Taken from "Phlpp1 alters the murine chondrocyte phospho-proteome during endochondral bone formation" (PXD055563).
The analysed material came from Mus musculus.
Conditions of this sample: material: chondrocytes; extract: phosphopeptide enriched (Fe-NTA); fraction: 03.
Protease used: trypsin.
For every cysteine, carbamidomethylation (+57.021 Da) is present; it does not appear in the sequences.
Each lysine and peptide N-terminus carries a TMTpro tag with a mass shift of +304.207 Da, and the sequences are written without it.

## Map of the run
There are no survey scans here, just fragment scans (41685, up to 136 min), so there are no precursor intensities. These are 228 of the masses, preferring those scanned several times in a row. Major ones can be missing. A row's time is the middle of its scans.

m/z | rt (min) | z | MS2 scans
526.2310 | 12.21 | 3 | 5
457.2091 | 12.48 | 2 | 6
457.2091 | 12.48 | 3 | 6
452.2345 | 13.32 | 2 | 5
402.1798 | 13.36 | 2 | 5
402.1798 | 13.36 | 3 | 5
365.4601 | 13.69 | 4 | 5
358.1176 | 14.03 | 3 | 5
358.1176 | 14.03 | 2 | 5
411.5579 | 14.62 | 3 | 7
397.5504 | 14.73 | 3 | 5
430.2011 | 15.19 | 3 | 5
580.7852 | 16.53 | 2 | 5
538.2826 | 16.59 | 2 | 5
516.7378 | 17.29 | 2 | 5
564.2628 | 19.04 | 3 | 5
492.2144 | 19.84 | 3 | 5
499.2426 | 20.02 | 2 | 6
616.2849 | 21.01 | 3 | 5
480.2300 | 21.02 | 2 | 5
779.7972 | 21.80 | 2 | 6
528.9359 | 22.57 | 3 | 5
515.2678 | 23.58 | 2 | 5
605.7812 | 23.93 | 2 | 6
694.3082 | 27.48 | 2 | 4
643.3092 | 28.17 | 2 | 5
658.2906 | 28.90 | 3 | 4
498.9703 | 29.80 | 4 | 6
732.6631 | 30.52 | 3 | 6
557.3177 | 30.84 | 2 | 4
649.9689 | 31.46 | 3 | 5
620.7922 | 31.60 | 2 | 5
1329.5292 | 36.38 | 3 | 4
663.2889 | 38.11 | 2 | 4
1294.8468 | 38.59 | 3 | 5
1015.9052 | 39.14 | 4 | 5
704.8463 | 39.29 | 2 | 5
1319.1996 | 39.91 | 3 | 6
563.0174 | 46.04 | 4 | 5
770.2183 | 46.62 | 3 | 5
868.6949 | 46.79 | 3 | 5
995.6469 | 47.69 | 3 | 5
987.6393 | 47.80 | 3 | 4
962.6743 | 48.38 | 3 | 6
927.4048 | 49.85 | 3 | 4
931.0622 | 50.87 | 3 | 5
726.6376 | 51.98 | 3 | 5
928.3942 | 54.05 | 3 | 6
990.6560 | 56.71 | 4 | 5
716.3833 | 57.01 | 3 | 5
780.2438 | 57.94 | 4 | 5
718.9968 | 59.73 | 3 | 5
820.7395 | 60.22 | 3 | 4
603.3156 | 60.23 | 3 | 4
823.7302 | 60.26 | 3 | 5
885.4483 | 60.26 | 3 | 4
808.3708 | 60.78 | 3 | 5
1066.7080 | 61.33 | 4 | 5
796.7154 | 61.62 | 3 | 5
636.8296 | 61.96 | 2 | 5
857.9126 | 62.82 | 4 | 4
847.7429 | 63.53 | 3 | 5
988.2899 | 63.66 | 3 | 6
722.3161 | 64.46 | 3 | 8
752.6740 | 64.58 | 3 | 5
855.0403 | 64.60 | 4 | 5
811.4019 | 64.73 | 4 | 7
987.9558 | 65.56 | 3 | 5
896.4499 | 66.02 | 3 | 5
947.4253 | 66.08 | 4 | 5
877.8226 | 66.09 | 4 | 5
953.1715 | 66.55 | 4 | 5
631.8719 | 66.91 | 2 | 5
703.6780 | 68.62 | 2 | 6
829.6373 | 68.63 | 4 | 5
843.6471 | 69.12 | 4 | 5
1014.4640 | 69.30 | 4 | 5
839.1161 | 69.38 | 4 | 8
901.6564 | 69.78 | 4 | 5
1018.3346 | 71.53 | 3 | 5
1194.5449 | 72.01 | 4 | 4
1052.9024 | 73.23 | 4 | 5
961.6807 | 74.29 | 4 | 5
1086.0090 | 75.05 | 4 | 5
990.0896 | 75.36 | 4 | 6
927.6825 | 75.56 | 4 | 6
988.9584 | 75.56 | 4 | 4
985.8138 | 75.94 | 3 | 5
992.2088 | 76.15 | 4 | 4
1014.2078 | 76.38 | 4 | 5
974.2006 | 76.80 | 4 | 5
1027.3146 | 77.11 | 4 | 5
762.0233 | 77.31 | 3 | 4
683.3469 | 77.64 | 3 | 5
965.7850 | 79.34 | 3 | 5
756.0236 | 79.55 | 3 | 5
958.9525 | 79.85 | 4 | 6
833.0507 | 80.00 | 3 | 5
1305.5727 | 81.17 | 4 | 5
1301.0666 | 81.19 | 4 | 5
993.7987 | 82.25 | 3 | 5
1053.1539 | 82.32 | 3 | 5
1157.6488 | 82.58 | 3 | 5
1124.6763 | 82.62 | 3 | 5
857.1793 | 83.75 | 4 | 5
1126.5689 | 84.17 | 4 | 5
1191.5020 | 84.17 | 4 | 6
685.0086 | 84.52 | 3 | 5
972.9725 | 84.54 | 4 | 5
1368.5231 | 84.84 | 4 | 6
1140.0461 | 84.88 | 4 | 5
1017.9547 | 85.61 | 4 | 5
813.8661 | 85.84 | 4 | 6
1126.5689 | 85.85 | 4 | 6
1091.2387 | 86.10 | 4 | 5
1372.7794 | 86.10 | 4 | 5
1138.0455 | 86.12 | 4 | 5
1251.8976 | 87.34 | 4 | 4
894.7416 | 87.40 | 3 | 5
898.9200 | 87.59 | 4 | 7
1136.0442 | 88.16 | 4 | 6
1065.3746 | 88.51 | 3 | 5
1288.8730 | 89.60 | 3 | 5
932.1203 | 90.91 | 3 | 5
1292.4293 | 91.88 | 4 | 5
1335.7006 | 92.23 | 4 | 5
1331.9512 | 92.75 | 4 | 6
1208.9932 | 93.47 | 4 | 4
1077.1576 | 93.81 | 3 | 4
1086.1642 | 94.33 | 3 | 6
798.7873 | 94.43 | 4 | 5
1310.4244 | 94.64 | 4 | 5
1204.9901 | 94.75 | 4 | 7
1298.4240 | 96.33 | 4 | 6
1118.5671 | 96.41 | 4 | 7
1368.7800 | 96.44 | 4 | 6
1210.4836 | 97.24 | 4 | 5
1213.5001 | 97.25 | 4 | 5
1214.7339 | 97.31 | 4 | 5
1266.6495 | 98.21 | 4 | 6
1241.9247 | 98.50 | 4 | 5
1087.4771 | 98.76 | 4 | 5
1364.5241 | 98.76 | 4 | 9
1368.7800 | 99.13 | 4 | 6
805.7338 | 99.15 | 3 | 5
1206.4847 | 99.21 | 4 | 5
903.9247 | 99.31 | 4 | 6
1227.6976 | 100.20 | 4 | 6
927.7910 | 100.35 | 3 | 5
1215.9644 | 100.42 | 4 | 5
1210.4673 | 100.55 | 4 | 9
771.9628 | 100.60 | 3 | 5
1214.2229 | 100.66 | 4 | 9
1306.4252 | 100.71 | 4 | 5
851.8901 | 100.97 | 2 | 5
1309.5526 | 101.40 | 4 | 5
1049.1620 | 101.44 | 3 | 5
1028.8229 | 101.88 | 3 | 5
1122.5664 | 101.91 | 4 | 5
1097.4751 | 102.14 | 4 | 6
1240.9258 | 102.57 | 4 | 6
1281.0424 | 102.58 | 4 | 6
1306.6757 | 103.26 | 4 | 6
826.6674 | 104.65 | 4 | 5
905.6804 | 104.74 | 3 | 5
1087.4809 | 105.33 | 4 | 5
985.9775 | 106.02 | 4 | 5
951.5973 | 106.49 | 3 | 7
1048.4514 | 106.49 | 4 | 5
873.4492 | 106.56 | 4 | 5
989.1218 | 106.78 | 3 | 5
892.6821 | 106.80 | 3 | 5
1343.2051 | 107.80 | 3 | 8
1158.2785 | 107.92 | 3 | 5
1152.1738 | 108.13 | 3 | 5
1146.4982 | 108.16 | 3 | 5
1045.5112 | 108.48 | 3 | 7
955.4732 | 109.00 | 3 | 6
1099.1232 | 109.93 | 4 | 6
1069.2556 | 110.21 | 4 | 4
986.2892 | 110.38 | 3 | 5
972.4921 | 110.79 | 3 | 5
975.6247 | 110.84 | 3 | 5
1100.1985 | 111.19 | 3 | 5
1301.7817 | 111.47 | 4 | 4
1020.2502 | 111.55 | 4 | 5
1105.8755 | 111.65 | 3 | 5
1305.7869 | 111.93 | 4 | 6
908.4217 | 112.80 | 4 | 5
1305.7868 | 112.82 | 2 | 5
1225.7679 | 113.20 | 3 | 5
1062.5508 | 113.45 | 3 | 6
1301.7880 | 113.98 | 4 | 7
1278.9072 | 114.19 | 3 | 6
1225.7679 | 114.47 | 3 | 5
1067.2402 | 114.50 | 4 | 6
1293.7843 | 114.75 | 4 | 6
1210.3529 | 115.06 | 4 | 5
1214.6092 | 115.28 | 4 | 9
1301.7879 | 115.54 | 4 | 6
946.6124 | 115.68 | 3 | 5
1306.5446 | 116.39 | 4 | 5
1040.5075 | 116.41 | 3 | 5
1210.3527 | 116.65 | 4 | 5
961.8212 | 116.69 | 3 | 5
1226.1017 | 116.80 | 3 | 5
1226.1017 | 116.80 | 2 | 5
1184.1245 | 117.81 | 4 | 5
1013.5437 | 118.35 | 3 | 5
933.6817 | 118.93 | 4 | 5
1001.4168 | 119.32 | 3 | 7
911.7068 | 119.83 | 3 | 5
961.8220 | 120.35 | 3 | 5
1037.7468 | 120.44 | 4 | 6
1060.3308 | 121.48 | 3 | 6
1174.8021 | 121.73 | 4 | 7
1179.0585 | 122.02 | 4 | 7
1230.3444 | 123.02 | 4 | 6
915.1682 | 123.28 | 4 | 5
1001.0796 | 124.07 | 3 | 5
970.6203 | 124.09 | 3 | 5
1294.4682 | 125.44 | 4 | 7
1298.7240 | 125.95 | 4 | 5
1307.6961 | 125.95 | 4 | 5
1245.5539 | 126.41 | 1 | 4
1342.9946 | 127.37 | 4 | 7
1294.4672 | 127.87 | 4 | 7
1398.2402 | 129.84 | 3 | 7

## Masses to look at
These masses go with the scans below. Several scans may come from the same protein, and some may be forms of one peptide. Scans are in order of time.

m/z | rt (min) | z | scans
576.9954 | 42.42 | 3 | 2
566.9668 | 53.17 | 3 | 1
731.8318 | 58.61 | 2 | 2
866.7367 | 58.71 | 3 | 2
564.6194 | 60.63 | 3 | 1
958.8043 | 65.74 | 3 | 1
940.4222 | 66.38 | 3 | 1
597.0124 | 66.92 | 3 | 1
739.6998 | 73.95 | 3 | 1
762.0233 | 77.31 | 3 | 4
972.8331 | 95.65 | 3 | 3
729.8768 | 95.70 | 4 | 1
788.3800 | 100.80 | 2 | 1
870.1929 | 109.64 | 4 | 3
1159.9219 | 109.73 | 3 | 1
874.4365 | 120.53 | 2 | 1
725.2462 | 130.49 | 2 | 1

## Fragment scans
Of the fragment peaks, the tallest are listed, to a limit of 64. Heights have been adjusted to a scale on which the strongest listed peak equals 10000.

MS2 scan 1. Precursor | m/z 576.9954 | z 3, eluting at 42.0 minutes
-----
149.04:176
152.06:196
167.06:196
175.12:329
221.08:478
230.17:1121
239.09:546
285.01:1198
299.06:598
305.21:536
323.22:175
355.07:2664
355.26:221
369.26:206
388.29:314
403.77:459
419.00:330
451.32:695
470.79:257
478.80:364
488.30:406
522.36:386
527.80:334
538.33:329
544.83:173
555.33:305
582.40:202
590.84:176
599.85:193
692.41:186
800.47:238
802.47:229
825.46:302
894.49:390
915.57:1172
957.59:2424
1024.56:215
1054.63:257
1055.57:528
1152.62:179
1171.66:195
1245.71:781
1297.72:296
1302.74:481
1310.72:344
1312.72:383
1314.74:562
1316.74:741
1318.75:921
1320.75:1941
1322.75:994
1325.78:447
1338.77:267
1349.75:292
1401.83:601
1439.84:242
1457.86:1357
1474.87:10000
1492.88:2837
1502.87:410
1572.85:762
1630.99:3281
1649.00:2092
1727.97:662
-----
Best candidate: KS[Phospho]SSEAK
Reliability: 0.80
Other candidates: none
Marked peaks: y1 (451.32) | y2 (522.36) | y5 (825.46) | b1^2 (369.26) | y6-H3PO4 (894.49) | b2-H3PO4^2 (403.77) | b5-H3PO4^2 (555.33) | b6-H3PO4^2 (590.84) | whole tag (305.21)

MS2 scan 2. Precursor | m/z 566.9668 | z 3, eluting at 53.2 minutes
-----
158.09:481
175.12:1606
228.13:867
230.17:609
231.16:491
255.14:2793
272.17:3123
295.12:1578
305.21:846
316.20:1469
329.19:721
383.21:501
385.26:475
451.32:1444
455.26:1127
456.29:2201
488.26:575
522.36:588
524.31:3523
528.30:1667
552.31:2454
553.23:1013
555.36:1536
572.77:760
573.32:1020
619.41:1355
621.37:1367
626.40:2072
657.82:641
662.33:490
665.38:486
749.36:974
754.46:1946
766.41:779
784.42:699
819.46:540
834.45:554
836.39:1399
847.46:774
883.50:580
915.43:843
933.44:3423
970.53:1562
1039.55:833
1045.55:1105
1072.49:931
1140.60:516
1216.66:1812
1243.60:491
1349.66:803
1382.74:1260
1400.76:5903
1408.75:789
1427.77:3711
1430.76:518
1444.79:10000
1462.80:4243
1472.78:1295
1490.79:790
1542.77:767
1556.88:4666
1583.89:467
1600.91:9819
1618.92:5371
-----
Best candidate: RTS[Phospho]SEQAVALPR
Reliability: 0.90
Other candidates: RT[Phospho]SSEQAVALPR, probability 0.10
The site of the modification is ambiguous.
Marked peaks (top candidate): y1 (175.12) | y2 (272.17) | y3 (385.26) | y4 (456.29) | y5 (555.36) | y6 (626.40) | y7 (754.46) | y8 (883.50) | y9 (970.53) | b1^2 (231.16) | b7^2 (572.77) | b8 (1243.60) | b9^2 (657.82) | y1-NH3 (158.09) | y2-NH3 (255.14) | y10-H3PO4 (1039.55) | y11-H3PO4 (1140.60) | b3-H3PO4^2 (316.20) | b5-H3PO4 (847.46) | b6-H3PO4^2 (488.26) | b8-H3PO4^2 (573.32) | b9-H3PO4 (1216.66) | b10-H3PO4^2 (665.38) | whole tag (305.21)

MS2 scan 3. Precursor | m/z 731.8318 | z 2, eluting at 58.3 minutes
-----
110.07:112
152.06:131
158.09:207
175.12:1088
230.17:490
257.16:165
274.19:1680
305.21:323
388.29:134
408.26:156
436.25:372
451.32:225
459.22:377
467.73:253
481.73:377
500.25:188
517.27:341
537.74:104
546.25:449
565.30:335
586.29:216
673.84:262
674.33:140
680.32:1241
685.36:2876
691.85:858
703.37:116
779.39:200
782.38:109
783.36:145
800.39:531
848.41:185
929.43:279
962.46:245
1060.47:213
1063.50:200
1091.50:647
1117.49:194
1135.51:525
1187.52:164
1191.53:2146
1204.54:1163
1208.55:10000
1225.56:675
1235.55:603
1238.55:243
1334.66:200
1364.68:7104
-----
Best candidate: MEDVS[Phospho]NEVR
Reliability: 0.99
Other candidates: none
Marked peaks: y1 (175.12) | y2 (274.19) | y4 (517.27) | b1 (436.25) | b2 (565.30) | b3 (680.32) | b4 (779.39) | y1-NH3 (158.09) | y2-NH3 (257.16) | y4-NH3 (500.25) | y5-H3PO4 (586.29) | y6-H3PO4 (685.36) | y7-H3PO4 (800.39) | y8-H3PO4 (929.43) | b5-H3PO4 (848.41) | b6-H3PO4 (962.46) | b7-H3PO4 (1091.50) | a1 (408.26) | whole tag (305.21)

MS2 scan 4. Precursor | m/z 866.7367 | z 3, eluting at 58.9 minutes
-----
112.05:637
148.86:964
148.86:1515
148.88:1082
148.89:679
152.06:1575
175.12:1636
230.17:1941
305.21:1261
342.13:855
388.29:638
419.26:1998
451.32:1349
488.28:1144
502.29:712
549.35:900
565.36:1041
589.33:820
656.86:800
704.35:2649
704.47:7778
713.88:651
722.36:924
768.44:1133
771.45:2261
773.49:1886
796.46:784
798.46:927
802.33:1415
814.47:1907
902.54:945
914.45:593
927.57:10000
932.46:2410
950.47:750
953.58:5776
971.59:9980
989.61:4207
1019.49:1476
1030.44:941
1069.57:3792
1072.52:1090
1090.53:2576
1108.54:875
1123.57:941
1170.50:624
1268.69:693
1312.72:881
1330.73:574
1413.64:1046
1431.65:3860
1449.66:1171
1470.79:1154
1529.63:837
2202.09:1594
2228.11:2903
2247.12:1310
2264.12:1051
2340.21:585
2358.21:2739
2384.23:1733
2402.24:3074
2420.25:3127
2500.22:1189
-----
Best candidate: NS[Phospho]TDLDSAPEDPTS[Phospho]PKR
Reliability: 0.65
Other candidates: NST[Phospho]DLDSAPEDPTS[Phospho]PKR, probability 0.30
The site of the modification is ambiguous.
Marked peaks (top candidate): y1 (175.12) | y3 (704.47) | y6 (1069.57) | b1 (419.26) | b4 (802.33) | b6 (1030.44) | b11 (1529.63) | y4-H3PO4 (773.49) | y6-H3PO4 (971.59) | y9-H3PO4 (1312.72) | y9-H3PO4^2 (656.86) | y11-H3PO4 (1470.79) | b2-H3PO4 (488.28) | b3-H3PO4 (589.33) | b4-H3PO4 (704.35) | b6-H3PO4 (932.46) | b7-H3PO4 (1019.49) | b8-H3PO4 (1090.53) | b8-H2O (1170.50) | b11-H3PO4 (1431.65) | internal-PED (342.13) | whole tag (305.21)

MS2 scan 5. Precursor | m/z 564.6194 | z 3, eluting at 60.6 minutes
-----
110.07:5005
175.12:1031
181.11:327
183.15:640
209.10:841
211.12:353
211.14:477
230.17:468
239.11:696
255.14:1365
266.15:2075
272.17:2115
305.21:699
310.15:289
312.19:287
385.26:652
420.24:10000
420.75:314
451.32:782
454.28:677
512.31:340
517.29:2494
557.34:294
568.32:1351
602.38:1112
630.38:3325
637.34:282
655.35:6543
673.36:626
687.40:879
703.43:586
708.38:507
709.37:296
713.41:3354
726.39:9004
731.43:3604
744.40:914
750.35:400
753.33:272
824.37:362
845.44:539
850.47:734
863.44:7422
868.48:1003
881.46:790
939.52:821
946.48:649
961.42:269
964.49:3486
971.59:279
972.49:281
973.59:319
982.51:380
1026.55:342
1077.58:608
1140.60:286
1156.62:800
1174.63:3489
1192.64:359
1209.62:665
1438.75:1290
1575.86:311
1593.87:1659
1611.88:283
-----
Best candidate: DPLTHASNS[Phospho]LPR
Reliability: 0.99
Other candidates: none
Marked peaks: y1 (175.12) | y2 (272.17) | y3 (385.26) | y6 (753.33) | y7 (824.37) | y8 (961.42) | b1 (420.24) | b2 (517.29) | b3 (630.38) | b4 (731.43) | b5 (868.48) | b6 (939.52) | b7 (1026.55) | b8 (1140.60) | y2-NH3 (255.14) | y4-H3PO4 (454.28) | y5-H3PO4 (568.32) | y6-H3PO4 (655.35) | y7-H3PO4 (726.39) | y8-H3PO4 (863.44) | y9-H3PO4 (964.49) | y10-H3PO4 (1077.58) | y11-H3PO4 (1174.63) | b4-H2O (713.41) | b5-H2O (850.47) | b9-H3PO4 (1209.62) | a3 (602.38) | a4 (703.43) | internal-HA-CO (181.11) | internal-PL-CO (183.15) | internal-HA (209.10) | internal-TH-CO (211.12) | internal-PL (211.14) | internal-TH (239.11) | internal-THA (310.15) | internal-PLT (312.19) | imm H (110.07) | whole tag (305.21)

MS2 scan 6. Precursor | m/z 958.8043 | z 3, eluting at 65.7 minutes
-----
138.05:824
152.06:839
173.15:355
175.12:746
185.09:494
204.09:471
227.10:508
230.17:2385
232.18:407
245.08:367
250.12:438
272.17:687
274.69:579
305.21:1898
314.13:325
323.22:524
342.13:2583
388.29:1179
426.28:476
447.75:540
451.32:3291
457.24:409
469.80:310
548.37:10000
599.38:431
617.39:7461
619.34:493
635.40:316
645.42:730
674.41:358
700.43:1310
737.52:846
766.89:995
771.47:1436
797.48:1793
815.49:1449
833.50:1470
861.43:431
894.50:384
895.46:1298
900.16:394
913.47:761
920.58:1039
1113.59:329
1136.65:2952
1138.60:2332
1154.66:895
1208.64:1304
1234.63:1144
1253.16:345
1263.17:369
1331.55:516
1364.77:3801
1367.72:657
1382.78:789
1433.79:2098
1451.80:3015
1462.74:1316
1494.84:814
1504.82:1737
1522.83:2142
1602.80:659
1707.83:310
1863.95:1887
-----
Best candidate: KNSTDLDS[Phospho]APEDPTS[Phospho]PK
Reliability: 0.40
Other candidates: KNST[Phospho]DLDSAPEDPTS[Phospho]PK, probability 0.25; KNS[Phospho]TDLDSAPEDPTS[Phospho]PK, probability 0.20
The site of the modification is ambiguous.
Marked peaks (top candidate): y1 (451.32) | y2 (548.37) | y2^2 (274.69) | y5 (913.47) | y5^2 (457.24) | b1 (737.52) | b2^2 (426.28) | b3^2 (469.80) | b5 (1154.66) | b7 (1382.78) | y3-H3PO4 (617.39) | y5-H3PO4 (815.49) | y5-H2O (895.46) | b3-H2O (920.58) | b5-H2O (1136.65) | b7-H2O (1364.77) | b8-H3PO4 (1451.80) | b9-H3PO4 (1522.83) | b9-H2O (1602.80) | b12-H3PO4 (1863.95) | internal-PE (227.10) | internal-ED (245.08) | internal-DPT (314.13) | internal-PED (342.13) | whole tag (305.21)

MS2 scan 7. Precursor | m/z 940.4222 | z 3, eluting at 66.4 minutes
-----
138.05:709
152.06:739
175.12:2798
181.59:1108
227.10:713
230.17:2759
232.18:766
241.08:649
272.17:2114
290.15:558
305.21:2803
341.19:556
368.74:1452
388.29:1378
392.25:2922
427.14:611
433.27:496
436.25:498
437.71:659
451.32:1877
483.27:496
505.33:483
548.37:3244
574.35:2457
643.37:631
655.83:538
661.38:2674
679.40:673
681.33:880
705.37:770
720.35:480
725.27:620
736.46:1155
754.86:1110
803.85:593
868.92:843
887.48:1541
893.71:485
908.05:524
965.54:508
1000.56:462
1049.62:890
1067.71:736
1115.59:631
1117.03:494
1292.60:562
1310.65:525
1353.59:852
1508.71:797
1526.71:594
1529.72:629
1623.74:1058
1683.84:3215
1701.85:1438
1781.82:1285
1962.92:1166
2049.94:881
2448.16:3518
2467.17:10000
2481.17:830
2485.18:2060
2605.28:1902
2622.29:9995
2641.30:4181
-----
Best candidate: SLS[Phospho]SPELDS[Phospho]ESEENDKER
Reliability: 0.65
Other candidates: SLSS[Phospho]PELDS[Phospho]ESEENDKER, probability 0.35
The site of the modification is ambiguous.
Marked peaks (top candidate): y1 (175.12) | y3 (736.46) | y3^2 (368.74) | y5 (965.54) | y5^2 (483.27) | y8 (1310.65) | y8^2 (655.83) | y9^2 (720.35) | y10^2 (803.85) | b1 (392.25) | b2 (505.33) | y10-H3PO4 (1508.71) | y10-H3PO4^2 (754.86) | y11-H3PO4 (1623.74) | y12-H3PO4^2 (868.92) | y14-H3PO4 (1962.92) | y15-H3PO4 (2049.94) | b3-H3PO4 (574.35) | b4-H3PO4 (661.38) | b6-H3PO4 (887.48) | b7-H3PO4 (1000.56) | b8-H3PO4 (1115.59) | whole tag (305.21)

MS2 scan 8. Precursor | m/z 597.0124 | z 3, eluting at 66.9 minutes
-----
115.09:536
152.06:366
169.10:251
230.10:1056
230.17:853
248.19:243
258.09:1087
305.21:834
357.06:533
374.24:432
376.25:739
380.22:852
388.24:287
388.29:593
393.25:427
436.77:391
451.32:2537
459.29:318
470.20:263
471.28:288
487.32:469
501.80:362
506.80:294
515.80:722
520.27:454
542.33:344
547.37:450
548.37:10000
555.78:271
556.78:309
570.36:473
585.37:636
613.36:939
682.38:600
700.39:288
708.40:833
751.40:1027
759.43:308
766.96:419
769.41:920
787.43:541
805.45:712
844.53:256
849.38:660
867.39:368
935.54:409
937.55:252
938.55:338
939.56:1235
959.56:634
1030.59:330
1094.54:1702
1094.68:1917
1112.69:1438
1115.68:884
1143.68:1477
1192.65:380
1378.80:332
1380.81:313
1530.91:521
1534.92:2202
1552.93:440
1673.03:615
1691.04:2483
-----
Best candidate: RTQS[Phospho]LSALPK
Reliability: 0.85
Other candidates: RT[Phospho]QSLSALPK, probability 0.10
The site of the modification is ambiguous.
Marked peaks (top candidate): y1 (451.32) | y2 (548.37) | b4-H3PO4 (759.43) | b4-H3PO4^2 (380.22) | b5-H3PO4^2 (436.77) | b6-H3PO4 (959.56) | b6-H2O^2 (520.27) | b7-H3PO4 (1030.59) | b7-H3PO4^2 (515.80) | b7-H2O^2 (555.78) | b8-H3PO4 (1143.68) | whole tag (305.21)

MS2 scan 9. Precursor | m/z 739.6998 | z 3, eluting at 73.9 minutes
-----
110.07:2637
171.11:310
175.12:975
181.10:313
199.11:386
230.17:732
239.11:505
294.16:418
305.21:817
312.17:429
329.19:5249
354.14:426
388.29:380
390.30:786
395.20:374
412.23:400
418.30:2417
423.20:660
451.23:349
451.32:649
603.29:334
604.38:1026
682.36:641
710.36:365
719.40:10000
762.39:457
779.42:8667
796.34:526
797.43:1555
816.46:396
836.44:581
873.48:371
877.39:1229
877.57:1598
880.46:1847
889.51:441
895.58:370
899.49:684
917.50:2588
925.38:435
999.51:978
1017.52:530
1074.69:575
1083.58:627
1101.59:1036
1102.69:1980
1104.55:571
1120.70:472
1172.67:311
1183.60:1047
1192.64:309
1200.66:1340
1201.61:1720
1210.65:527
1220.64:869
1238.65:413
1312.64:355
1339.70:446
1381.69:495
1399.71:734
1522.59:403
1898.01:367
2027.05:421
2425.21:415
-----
Best candidate: IWDPTPSHTPAGAAT[Phospho]PGR at M+1
Reliability: 0.99
Other candidates: none
Marked peaks: y1 (175.12) | y3 (329.19) | y9 (877.39) | b1 (418.30) | b2 (604.38) | b3 (719.40) | b4 (816.46) | b5 (917.50) | b7 (1101.59) | b8 (1238.65) | b9 (1339.70) | y3-NH3 (312.17) | y4-H3PO4 (412.23) | y8-H3PO4 (682.36) | y9-H3PO4 (779.42) | y10-H3PO4 (880.46) | y11-H3PO4 (1017.52) | y12-H3PO4 (1104.55) | y13-H3PO4 (1201.61) | y15-H3PO4 (1399.71) | b5-H2O (899.49) | b7-H2O (1083.58) | b8-H2O (1220.64) | a1 (390.30) | a5 (889.51) | a8 (1210.65) | internal-PT-CO (171.11) | internal-PT-H2O (181.10) | internal-PT (199.11) | internal-HT (239.11) | internal-TPSH (423.20) | imm H (110.07) | whole tag (305.21)

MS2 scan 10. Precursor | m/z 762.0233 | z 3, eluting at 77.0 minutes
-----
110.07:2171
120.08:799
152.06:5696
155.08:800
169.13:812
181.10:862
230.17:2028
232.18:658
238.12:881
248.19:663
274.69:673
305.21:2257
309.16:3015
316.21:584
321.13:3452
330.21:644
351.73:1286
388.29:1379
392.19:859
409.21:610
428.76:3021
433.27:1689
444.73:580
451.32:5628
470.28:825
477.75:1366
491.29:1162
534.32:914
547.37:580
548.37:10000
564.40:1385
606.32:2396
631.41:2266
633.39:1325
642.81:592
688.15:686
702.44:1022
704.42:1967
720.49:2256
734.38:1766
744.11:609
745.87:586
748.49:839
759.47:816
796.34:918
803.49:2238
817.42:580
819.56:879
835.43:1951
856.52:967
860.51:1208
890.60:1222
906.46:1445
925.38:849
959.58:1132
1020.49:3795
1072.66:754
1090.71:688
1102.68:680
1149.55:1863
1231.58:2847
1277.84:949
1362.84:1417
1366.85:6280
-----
Best candidate: WDQTADQT[Phospho]PGAT[Phospho]PK
Reliability: 0.98
Other candidates: none
Marked peaks: y1 (451.32) | y2 (548.37) | y2^2 (274.69) | y6^2 (477.75) | b1 (491.29) | b2 (606.32) | b3 (734.38) | b4 (835.43) | b5 (906.46) | b7 (1149.55) | y3-H3PO4 (631.41) | y3-H3PO4^2 (316.21) | y4-H3PO4 (702.44) | y4-H3PO4^2 (351.73) | y5-H3PO4 (759.47) | y6-H3PO4 (856.52) | y6-H3PO4^2 (428.76) | b4-H2O (817.42) | whole tag (305.21)

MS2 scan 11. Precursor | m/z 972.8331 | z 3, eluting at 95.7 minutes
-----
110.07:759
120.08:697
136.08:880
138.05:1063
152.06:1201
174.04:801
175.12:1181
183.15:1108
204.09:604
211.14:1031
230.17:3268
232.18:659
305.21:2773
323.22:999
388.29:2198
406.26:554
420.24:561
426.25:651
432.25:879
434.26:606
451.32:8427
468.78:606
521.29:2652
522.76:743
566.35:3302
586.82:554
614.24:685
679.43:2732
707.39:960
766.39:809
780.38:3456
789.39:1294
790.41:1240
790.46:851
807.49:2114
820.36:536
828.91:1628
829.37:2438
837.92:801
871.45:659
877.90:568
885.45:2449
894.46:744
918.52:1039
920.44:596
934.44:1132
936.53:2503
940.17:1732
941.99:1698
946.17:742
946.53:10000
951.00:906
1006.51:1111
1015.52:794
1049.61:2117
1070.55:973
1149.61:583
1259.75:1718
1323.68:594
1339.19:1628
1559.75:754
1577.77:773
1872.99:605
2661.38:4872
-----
Best candidate: TDSVRT[Phospho]PESEGNPLLEQLDK
Reliability: 0.99
Other candidates: none
Marked peaks: y1 (451.32) | y2 (566.35) | y3 (679.43) | y4 (807.49) | y5 (936.53) | y6 (1049.61) | y8 (1259.75) | y14 (1872.99) | b1 (406.26) | b2 (521.29) | b4 (707.39) | b5^2 (432.25) | b6^2 (522.76) | b12^2 (829.37) | b13^2 (877.90) | b14^2 (934.44) | y4-NH3 (790.46) | y5-H2O (918.52) | y18-H3PO4^2 (1149.61) | b6-H3PO4 (946.53) | b8-H3PO4^2 (586.82) | b12-H3PO4 (1559.75) | b12-H3PO4^2 (780.38) | b12-H2O^2 (820.36) | b13-H3PO4^2 (828.91) | b14-H3PO4^2 (885.45) | b15-H3PO4^2 (941.99) | b16-H3PO4^2 (1006.51) | b17-H3PO4^2 (1070.55) | precursor-H3PO4^3 (940.17) | internal-PL-CO (183.15) | internal-PL (211.14) | internal-PESEGN (614.24) | whole tag (305.21)

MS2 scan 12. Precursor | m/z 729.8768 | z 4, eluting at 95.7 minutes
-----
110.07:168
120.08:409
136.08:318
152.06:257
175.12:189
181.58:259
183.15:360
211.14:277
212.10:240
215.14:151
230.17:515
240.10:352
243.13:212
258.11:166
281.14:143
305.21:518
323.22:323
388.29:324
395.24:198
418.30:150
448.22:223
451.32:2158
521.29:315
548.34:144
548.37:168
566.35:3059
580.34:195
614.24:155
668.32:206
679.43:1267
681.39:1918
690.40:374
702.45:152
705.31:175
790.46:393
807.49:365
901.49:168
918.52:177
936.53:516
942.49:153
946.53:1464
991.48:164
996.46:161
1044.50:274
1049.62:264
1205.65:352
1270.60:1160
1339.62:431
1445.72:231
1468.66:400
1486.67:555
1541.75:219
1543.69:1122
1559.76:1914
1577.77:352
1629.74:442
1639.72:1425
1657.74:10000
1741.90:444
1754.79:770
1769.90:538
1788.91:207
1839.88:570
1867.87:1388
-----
Same neutral mass as scan 11, in a different charge state and at about the same time. Shared peaks include scan 11's b2, y1, y2, y3, y4, y5 and y6.
Best candidate: TDSVRT[Phospho]PESEGNPLLEQLDK
Reliability: 0.65
Other candidates: TDS[Phospho]VRTPESEGNPLLEQLDK, probability 0.30
The site of the modification is ambiguous.
Marked peaks (top candidate): y1 (451.32) | y2 (566.35) | y3 (679.43) | y4 (807.49) | y5 (936.53) | y6 (1049.62) | b2 (521.29) | b6 (1044.50) | b8 (1270.60) | b10 (1486.67) | b11 (1543.69) | b12 (1657.74) | b13 (1754.79) | b14 (1867.87) | y2-H2O (548.34) | y4-NH3 (790.46) | y4-H2O^2 (395.24) | y5-H2O (918.52) | b6-H3PO4 (946.53) | b9-H2O (1339.62) | b10-H2O (1468.66) | b11-H3PO4 (1445.72) | b12-H3PO4 (1559.76) | b12-H2O (1639.72) | b14-H3PO4 (1769.90) | a12 (1629.74) | a14 (1839.88) | internal-PL-CO (183.15) | internal-PL (211.14) | internal-NP (212.10) | internal-LE-CO (215.14) | internal-EQ-H2O (240.10) | internal-LE (243.13) | internal-EQ (258.11) | internal-PESEGN (614.24) | whole tag (305.21)

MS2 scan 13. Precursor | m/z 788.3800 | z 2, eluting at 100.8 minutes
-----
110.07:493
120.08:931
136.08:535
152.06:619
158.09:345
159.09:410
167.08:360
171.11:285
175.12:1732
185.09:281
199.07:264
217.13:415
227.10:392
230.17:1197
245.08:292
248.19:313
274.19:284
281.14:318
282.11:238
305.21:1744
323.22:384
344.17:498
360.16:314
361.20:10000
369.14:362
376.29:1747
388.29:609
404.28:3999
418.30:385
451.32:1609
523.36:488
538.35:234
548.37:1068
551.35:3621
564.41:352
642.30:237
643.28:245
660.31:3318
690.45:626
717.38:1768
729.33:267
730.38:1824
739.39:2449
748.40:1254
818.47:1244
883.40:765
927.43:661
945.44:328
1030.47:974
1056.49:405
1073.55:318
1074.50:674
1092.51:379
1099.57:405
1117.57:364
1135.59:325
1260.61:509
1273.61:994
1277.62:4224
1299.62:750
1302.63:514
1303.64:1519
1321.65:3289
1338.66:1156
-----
Best candidate: VFPTS[Phospho]PSDWR
Reliability: 0.95
Other candidates: none
Marked peaks: y1 (175.12) | y2 (361.20) | y5 (660.31) | b1 (404.28) | b2 (551.35) | y1-NH3 (158.09) | y2-NH3 (344.17) | y5-H2O (642.30) | y5-NH3 (643.28) | y6-H3PO4 (729.33) | y8-H3PO4 (927.43) | y9-H3PO4 (1074.50) | b5-H3PO4 (818.47) | b8-H3PO4 (1117.57) | a1 (376.29) | a2 (523.36) | precursor-H3PO4^2 (739.39) | internal-PS-H2O (167.08) | internal-PS (185.09) | imm F (120.08) | imm W (159.09) | whole tag (305.21)

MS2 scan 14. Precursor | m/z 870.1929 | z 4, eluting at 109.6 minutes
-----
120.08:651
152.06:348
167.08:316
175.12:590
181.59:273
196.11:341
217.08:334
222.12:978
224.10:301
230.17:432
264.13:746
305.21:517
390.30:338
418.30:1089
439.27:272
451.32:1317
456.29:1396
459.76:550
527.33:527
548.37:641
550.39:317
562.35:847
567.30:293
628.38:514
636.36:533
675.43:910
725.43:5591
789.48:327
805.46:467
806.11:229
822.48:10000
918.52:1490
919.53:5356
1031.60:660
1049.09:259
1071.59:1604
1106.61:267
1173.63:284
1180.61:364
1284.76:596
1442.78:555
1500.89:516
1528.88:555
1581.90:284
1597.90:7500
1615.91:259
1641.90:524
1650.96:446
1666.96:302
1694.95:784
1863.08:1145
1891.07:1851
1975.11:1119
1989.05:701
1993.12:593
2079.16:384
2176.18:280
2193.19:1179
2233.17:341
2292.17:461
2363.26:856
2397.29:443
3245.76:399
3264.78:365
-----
Best candidate: LSGINEIPRPFS[Phospho]PPVTSNTS[Phospho]PPPTAPLAR
Reliability: 0.65
Other candidates: LSGINEIPRPFSPPVTS[Phospho]NTS[Phospho]PPPTAPLAR, probability 0.10; LSGINEIPRPFSPPVTSNT[Phospho]S[Phospho]PPPTAPLAR, probability 0.05; LSGINEIPRPFSPPVT[Phospho]SNTS[Phospho]PPPTAPLAR, probability 0.05
The site of the modification is ambiguous.
Marked peaks (top candidate): y1 (175.12) | y4 (456.29) | y5 (527.33) | y6 (628.38) | y7 (725.43) | y8 (822.48) | y9 (919.53) | b1 (418.30) | b3 (562.35) | b4 (675.43) | b5 (789.48) | b6 (918.52) | b7 (1031.60) | b9 (1284.76) | b11 (1528.88) | b15 (1989.05) | y4-NH3 (439.27) | y8-NH3 (805.46) | b12-H3PO4 (1597.90) | b13-H3PO4 (1694.95) | b15-H3PO4 (1891.07) | b17-H3PO4 (2079.16) | b18-H3PO4 (2193.19) | a1 (390.30) | a11 (1500.89) | imm F (120.08) | whole tag (305.21)

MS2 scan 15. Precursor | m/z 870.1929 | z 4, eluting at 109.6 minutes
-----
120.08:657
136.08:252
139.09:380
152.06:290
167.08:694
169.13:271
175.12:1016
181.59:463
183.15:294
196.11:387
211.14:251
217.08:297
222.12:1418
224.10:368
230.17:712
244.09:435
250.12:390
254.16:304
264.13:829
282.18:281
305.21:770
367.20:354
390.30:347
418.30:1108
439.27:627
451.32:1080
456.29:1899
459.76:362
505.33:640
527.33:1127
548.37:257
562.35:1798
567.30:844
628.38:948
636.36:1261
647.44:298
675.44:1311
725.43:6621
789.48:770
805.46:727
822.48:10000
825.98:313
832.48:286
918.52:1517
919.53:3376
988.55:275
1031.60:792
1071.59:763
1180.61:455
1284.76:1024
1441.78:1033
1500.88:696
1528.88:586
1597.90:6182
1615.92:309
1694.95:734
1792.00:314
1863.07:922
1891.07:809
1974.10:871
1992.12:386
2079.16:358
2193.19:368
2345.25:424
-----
Best candidate: LSGINEIPRPFS[Phospho]PPVTSNTS[Phospho]PPPTAPLAR
Reliability: 0.80
Other candidates: LSGINEIPRPFSPPVT[Phospho]SNTS[Phospho]PPPTAPLAR, probability 0.05; LSGINEIPRPFSPPVTS[Phospho]NTS[Phospho]PPPTAPLAR, probability 0.05
The site of the modification is ambiguous.
Marked peaks (top candidate): y1 (175.12) | y4 (456.29) | y5 (527.33) | y6 (628.38) | y7 (725.43) | y8 (822.48) | y9 (919.53) | b1 (418.30) | b2 (505.33) | b3 (562.35) | b4 (675.44) | b5 (789.48) | b6 (918.52) | b7 (1031.60) | b9 (1284.76) | b11 (1528.88) | y4-NH3 (439.27) | y8-NH3 (805.46) | y10-H3PO4 (988.55) | b12-H3PO4 (1597.90) | b13-H3PO4 (1694.95) | b14-H3PO4 (1792.00) | b15-H3PO4 (1891.07) | b16-H3PO4 (1992.12) | b17-H3PO4 (2079.16) | b18-H3PO4 (2193.19) | a1 (390.30) | a4 (647.44) | a11 (1500.88) | internal-IP-CO (183.15) | internal-IP (211.14) | internal-NE (244.09) | internal-PR (254.16) | internal-APL (282.18) | internal-PPTA (367.20) | imm F (120.08) | whole tag (305.21)

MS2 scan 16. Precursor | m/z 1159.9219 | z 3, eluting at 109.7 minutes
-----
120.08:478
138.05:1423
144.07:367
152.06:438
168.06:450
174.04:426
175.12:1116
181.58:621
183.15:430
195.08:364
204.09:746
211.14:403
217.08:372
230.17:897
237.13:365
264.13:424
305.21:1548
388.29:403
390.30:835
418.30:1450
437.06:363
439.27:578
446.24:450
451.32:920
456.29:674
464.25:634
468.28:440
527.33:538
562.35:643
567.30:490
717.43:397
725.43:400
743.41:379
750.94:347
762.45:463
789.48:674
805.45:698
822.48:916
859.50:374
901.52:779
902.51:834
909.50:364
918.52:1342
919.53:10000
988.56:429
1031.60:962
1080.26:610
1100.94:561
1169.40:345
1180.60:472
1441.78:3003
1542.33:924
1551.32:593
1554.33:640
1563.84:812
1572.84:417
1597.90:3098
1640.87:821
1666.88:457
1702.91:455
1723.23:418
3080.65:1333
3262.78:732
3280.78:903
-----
Best candidate: LSGINEIPRPFS[Phospho]PPVTSNTS[Phospho]PPPTAPLAR
Reliability: 0.60
Other candidates: LSGINEIPRPFSPPVTS[Phospho]NTS[Phospho]PPPTAPLAR, probability 0.15; LSGINEIPRPFSPPVT[Phospho]SNTS[Phospho]PPPTAPLAR, probability 0.05; LSGINEIPRPFSPPVTSNT[Phospho]S[Phospho]PPPTAPLAR, probability 0.05
The site of the modification is ambiguous.
Marked peaks (top candidate): y1 (175.12) | y4 (456.29) | y5 (527.33) | y7 (725.43) | y8 (822.48) | y9 (919.53) | b1 (418.30) | b3 (562.35) | b5 (789.48) | b6 (918.52) | b7 (1031.60) | y4-NH3 (439.27) | y8-NH3 (805.45) | y9-H2O (901.52) | y9-NH3 (902.51) | y10-H3PO4 (988.56) | b12-H3PO4 (1597.90) | a1 (390.30) | internal-IP-CO (183.15) | internal-IP (211.14) | internal-PPPTA (464.25) | imm F (120.08) | whole tag (305.21)

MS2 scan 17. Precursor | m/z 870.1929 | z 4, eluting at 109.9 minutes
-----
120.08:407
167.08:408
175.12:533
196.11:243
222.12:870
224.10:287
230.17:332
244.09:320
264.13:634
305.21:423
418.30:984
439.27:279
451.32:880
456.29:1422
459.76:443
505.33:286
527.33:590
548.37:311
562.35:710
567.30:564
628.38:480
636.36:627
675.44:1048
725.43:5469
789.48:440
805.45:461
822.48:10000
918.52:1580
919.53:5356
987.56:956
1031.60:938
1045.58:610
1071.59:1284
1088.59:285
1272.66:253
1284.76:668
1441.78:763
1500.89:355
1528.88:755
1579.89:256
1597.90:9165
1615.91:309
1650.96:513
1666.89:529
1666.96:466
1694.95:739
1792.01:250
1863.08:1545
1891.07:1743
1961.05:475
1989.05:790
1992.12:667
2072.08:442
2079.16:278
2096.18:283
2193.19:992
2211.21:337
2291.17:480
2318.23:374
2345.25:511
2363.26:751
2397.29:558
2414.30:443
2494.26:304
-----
Best candidate: LSGINEIPRPFS[Phospho]PPVTSNTS[Phospho]PPPTAPLAR
Reliability: 0.80
Other candidates: LSGINEIPRPFS[Phospho]PPVTSNT[Phospho]SPPPTAPLAR, probability 0.05
The site of the modification is ambiguous.
Marked peaks (top candidate): y1 (175.12) | y4 (456.29) | y5 (527.33) | y6 (628.38) | y7 (725.43) | y8 (822.48) | y9 (919.53) | b1 (418.30) | b2 (505.33) | b3 (562.35) | b4 (675.44) | b5 (789.48) | b6 (918.52) | b7 (1031.60) | b9 (1284.76) | b11 (1528.88) | b15 (1989.05) | b18 (2291.17) | y4-NH3 (439.27) | y8-NH3 (805.45) | b12-H3PO4 (1597.90) | b13-H3PO4 (1694.95) | b14-H3PO4 (1792.01) | b15-H3PO4 (1891.07) | b16-H3PO4 (1992.12) | b16-H2O (2072.08) | b17-H3PO4 (2079.16) | b18-H3PO4 (2193.19) | a11 (1500.89) | a15 (1961.05) | internal-NE (244.09) | imm F (120.08) | whole tag (305.21)

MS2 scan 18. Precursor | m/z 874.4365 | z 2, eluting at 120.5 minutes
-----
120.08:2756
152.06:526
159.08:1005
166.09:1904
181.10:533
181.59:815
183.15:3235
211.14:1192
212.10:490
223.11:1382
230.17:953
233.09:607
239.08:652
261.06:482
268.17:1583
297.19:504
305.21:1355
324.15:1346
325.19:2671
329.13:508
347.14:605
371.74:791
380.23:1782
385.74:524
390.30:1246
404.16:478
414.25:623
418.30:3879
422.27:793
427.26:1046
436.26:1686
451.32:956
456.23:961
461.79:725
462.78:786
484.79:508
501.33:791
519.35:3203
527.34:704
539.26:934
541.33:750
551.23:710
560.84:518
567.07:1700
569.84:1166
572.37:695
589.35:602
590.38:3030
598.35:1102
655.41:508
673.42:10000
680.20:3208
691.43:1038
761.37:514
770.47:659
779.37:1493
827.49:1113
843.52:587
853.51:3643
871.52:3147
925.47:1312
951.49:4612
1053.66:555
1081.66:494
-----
Best candidate: LTAT[Phospho]PTPLGGMTGF
Reliability: 0.95
Other candidates: none
Marked peaks: y1 (166.09) | y2 (223.11) | y3 (324.15) | y8 (779.37) | b1 (418.30) | b2 (519.35) | b3 (590.38) | y6-H2O (551.23) | y8-H2O (761.37) | b2-H2O (501.33) | b3-H2O (572.37) | b4-H3PO4 (673.42) | b5-H3PO4 (770.47) | b6-H3PO4 (871.52) | b6-H2O (951.49) | b8-H3PO4 (1081.66) | a1 (390.30) | internal-TG (159.08) | internal-PL-CO (183.15) | internal-PL (211.14) | internal-MT (233.09) | internal-PLG (268.17) | internal-PLGG (325.19) | internal-GGMT (347.14) | internal-PLGGM (456.23) | imm F (120.08) | whole tag (305.21)

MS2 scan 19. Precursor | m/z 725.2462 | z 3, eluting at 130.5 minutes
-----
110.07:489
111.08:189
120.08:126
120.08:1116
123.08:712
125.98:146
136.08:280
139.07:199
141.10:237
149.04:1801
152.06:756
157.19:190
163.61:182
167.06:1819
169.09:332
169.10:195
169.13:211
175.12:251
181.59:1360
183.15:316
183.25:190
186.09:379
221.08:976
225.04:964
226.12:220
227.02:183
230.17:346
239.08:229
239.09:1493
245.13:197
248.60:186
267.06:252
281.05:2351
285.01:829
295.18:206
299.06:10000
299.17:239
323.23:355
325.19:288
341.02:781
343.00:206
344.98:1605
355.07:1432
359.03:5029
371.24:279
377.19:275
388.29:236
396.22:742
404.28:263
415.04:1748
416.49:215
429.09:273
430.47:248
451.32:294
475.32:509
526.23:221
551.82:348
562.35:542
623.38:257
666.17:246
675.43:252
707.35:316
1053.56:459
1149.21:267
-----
Best candidate: unassigned

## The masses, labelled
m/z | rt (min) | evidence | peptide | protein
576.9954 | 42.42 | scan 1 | KS[Phospho]SSEAK (uncertain) | Cic, if the peptide is right
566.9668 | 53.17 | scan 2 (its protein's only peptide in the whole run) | RTS[Phospho]SEQAVALPR (site uncertain) | Nfatc4 (rests on one peptide)
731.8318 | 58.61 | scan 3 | MEDVS[Phospho]NEVR | Vcan
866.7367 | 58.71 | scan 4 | NS[Phospho]TDLDSAPEDPTS[Phospho]PKR (site uncertain) | Cic
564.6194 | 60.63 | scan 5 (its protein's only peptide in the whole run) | DPLTHASNS[Phospho]LPR | Spast (rests on one peptide)
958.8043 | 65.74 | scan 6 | KNSTDLDS[Phospho]APEDPTS[Phospho]PK (site uncertain) | Cic
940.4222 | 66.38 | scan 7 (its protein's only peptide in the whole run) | SLS[Phospho]SPELDS[Phospho]ESEENDKER (site uncertain) | Lrig3 (rests on one peptide)
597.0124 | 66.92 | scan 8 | RTQS[Phospho]LSALPK (site uncertain) | Cic
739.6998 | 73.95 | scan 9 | IWDPTPSHTPAGAAT[Phospho]PGR at M+1 | Sf3b1
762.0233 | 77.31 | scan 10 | WDQTADQT[Phospho]PGAT[Phospho]PK | Sf3b1
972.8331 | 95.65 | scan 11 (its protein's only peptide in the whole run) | TDSVRT[Phospho]PESEGNPLLEQLDK | Jdp2 (rests on one peptide)
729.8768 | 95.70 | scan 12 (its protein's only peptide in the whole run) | TDSVRT[Phospho]PESEGNPLLEQLDK (site uncertain) | Jdp2 (rests on one peptide)
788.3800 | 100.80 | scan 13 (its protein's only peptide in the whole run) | VFPTS[Phospho]PSDWR | Pnkp (rests on one peptide)
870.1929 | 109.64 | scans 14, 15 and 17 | LSGINEIPRPFS[Phospho]PPVTSNTS[Phospho]PPPTAPLAR (site uncertain) | Fcho2
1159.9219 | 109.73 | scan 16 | LSGINEIPRPFS[Phospho]PPVTSNTS[Phospho]PPPTAPLAR (site uncertain) | Fcho2
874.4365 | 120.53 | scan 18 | LTAT[Phospho]PTPLGGMTGF | Sf3b1
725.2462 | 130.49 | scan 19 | unlabelled | -

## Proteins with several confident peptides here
- Scans 4, 6 and 8: 3 peptides of Protein capicua homolog (Cic, Q924A2). These scans cover residues 1077-1086 and 2297-2314 of its 2510 residues. Scan 1 may belong here too.
- Scans 9, 10 and 18: 3 peptides of Splicing factor 3B subunit 1 (Sf3b1, Q99NB9). These scans cover residues 200-213, 253-270 and 431-444 of its 1304 residues.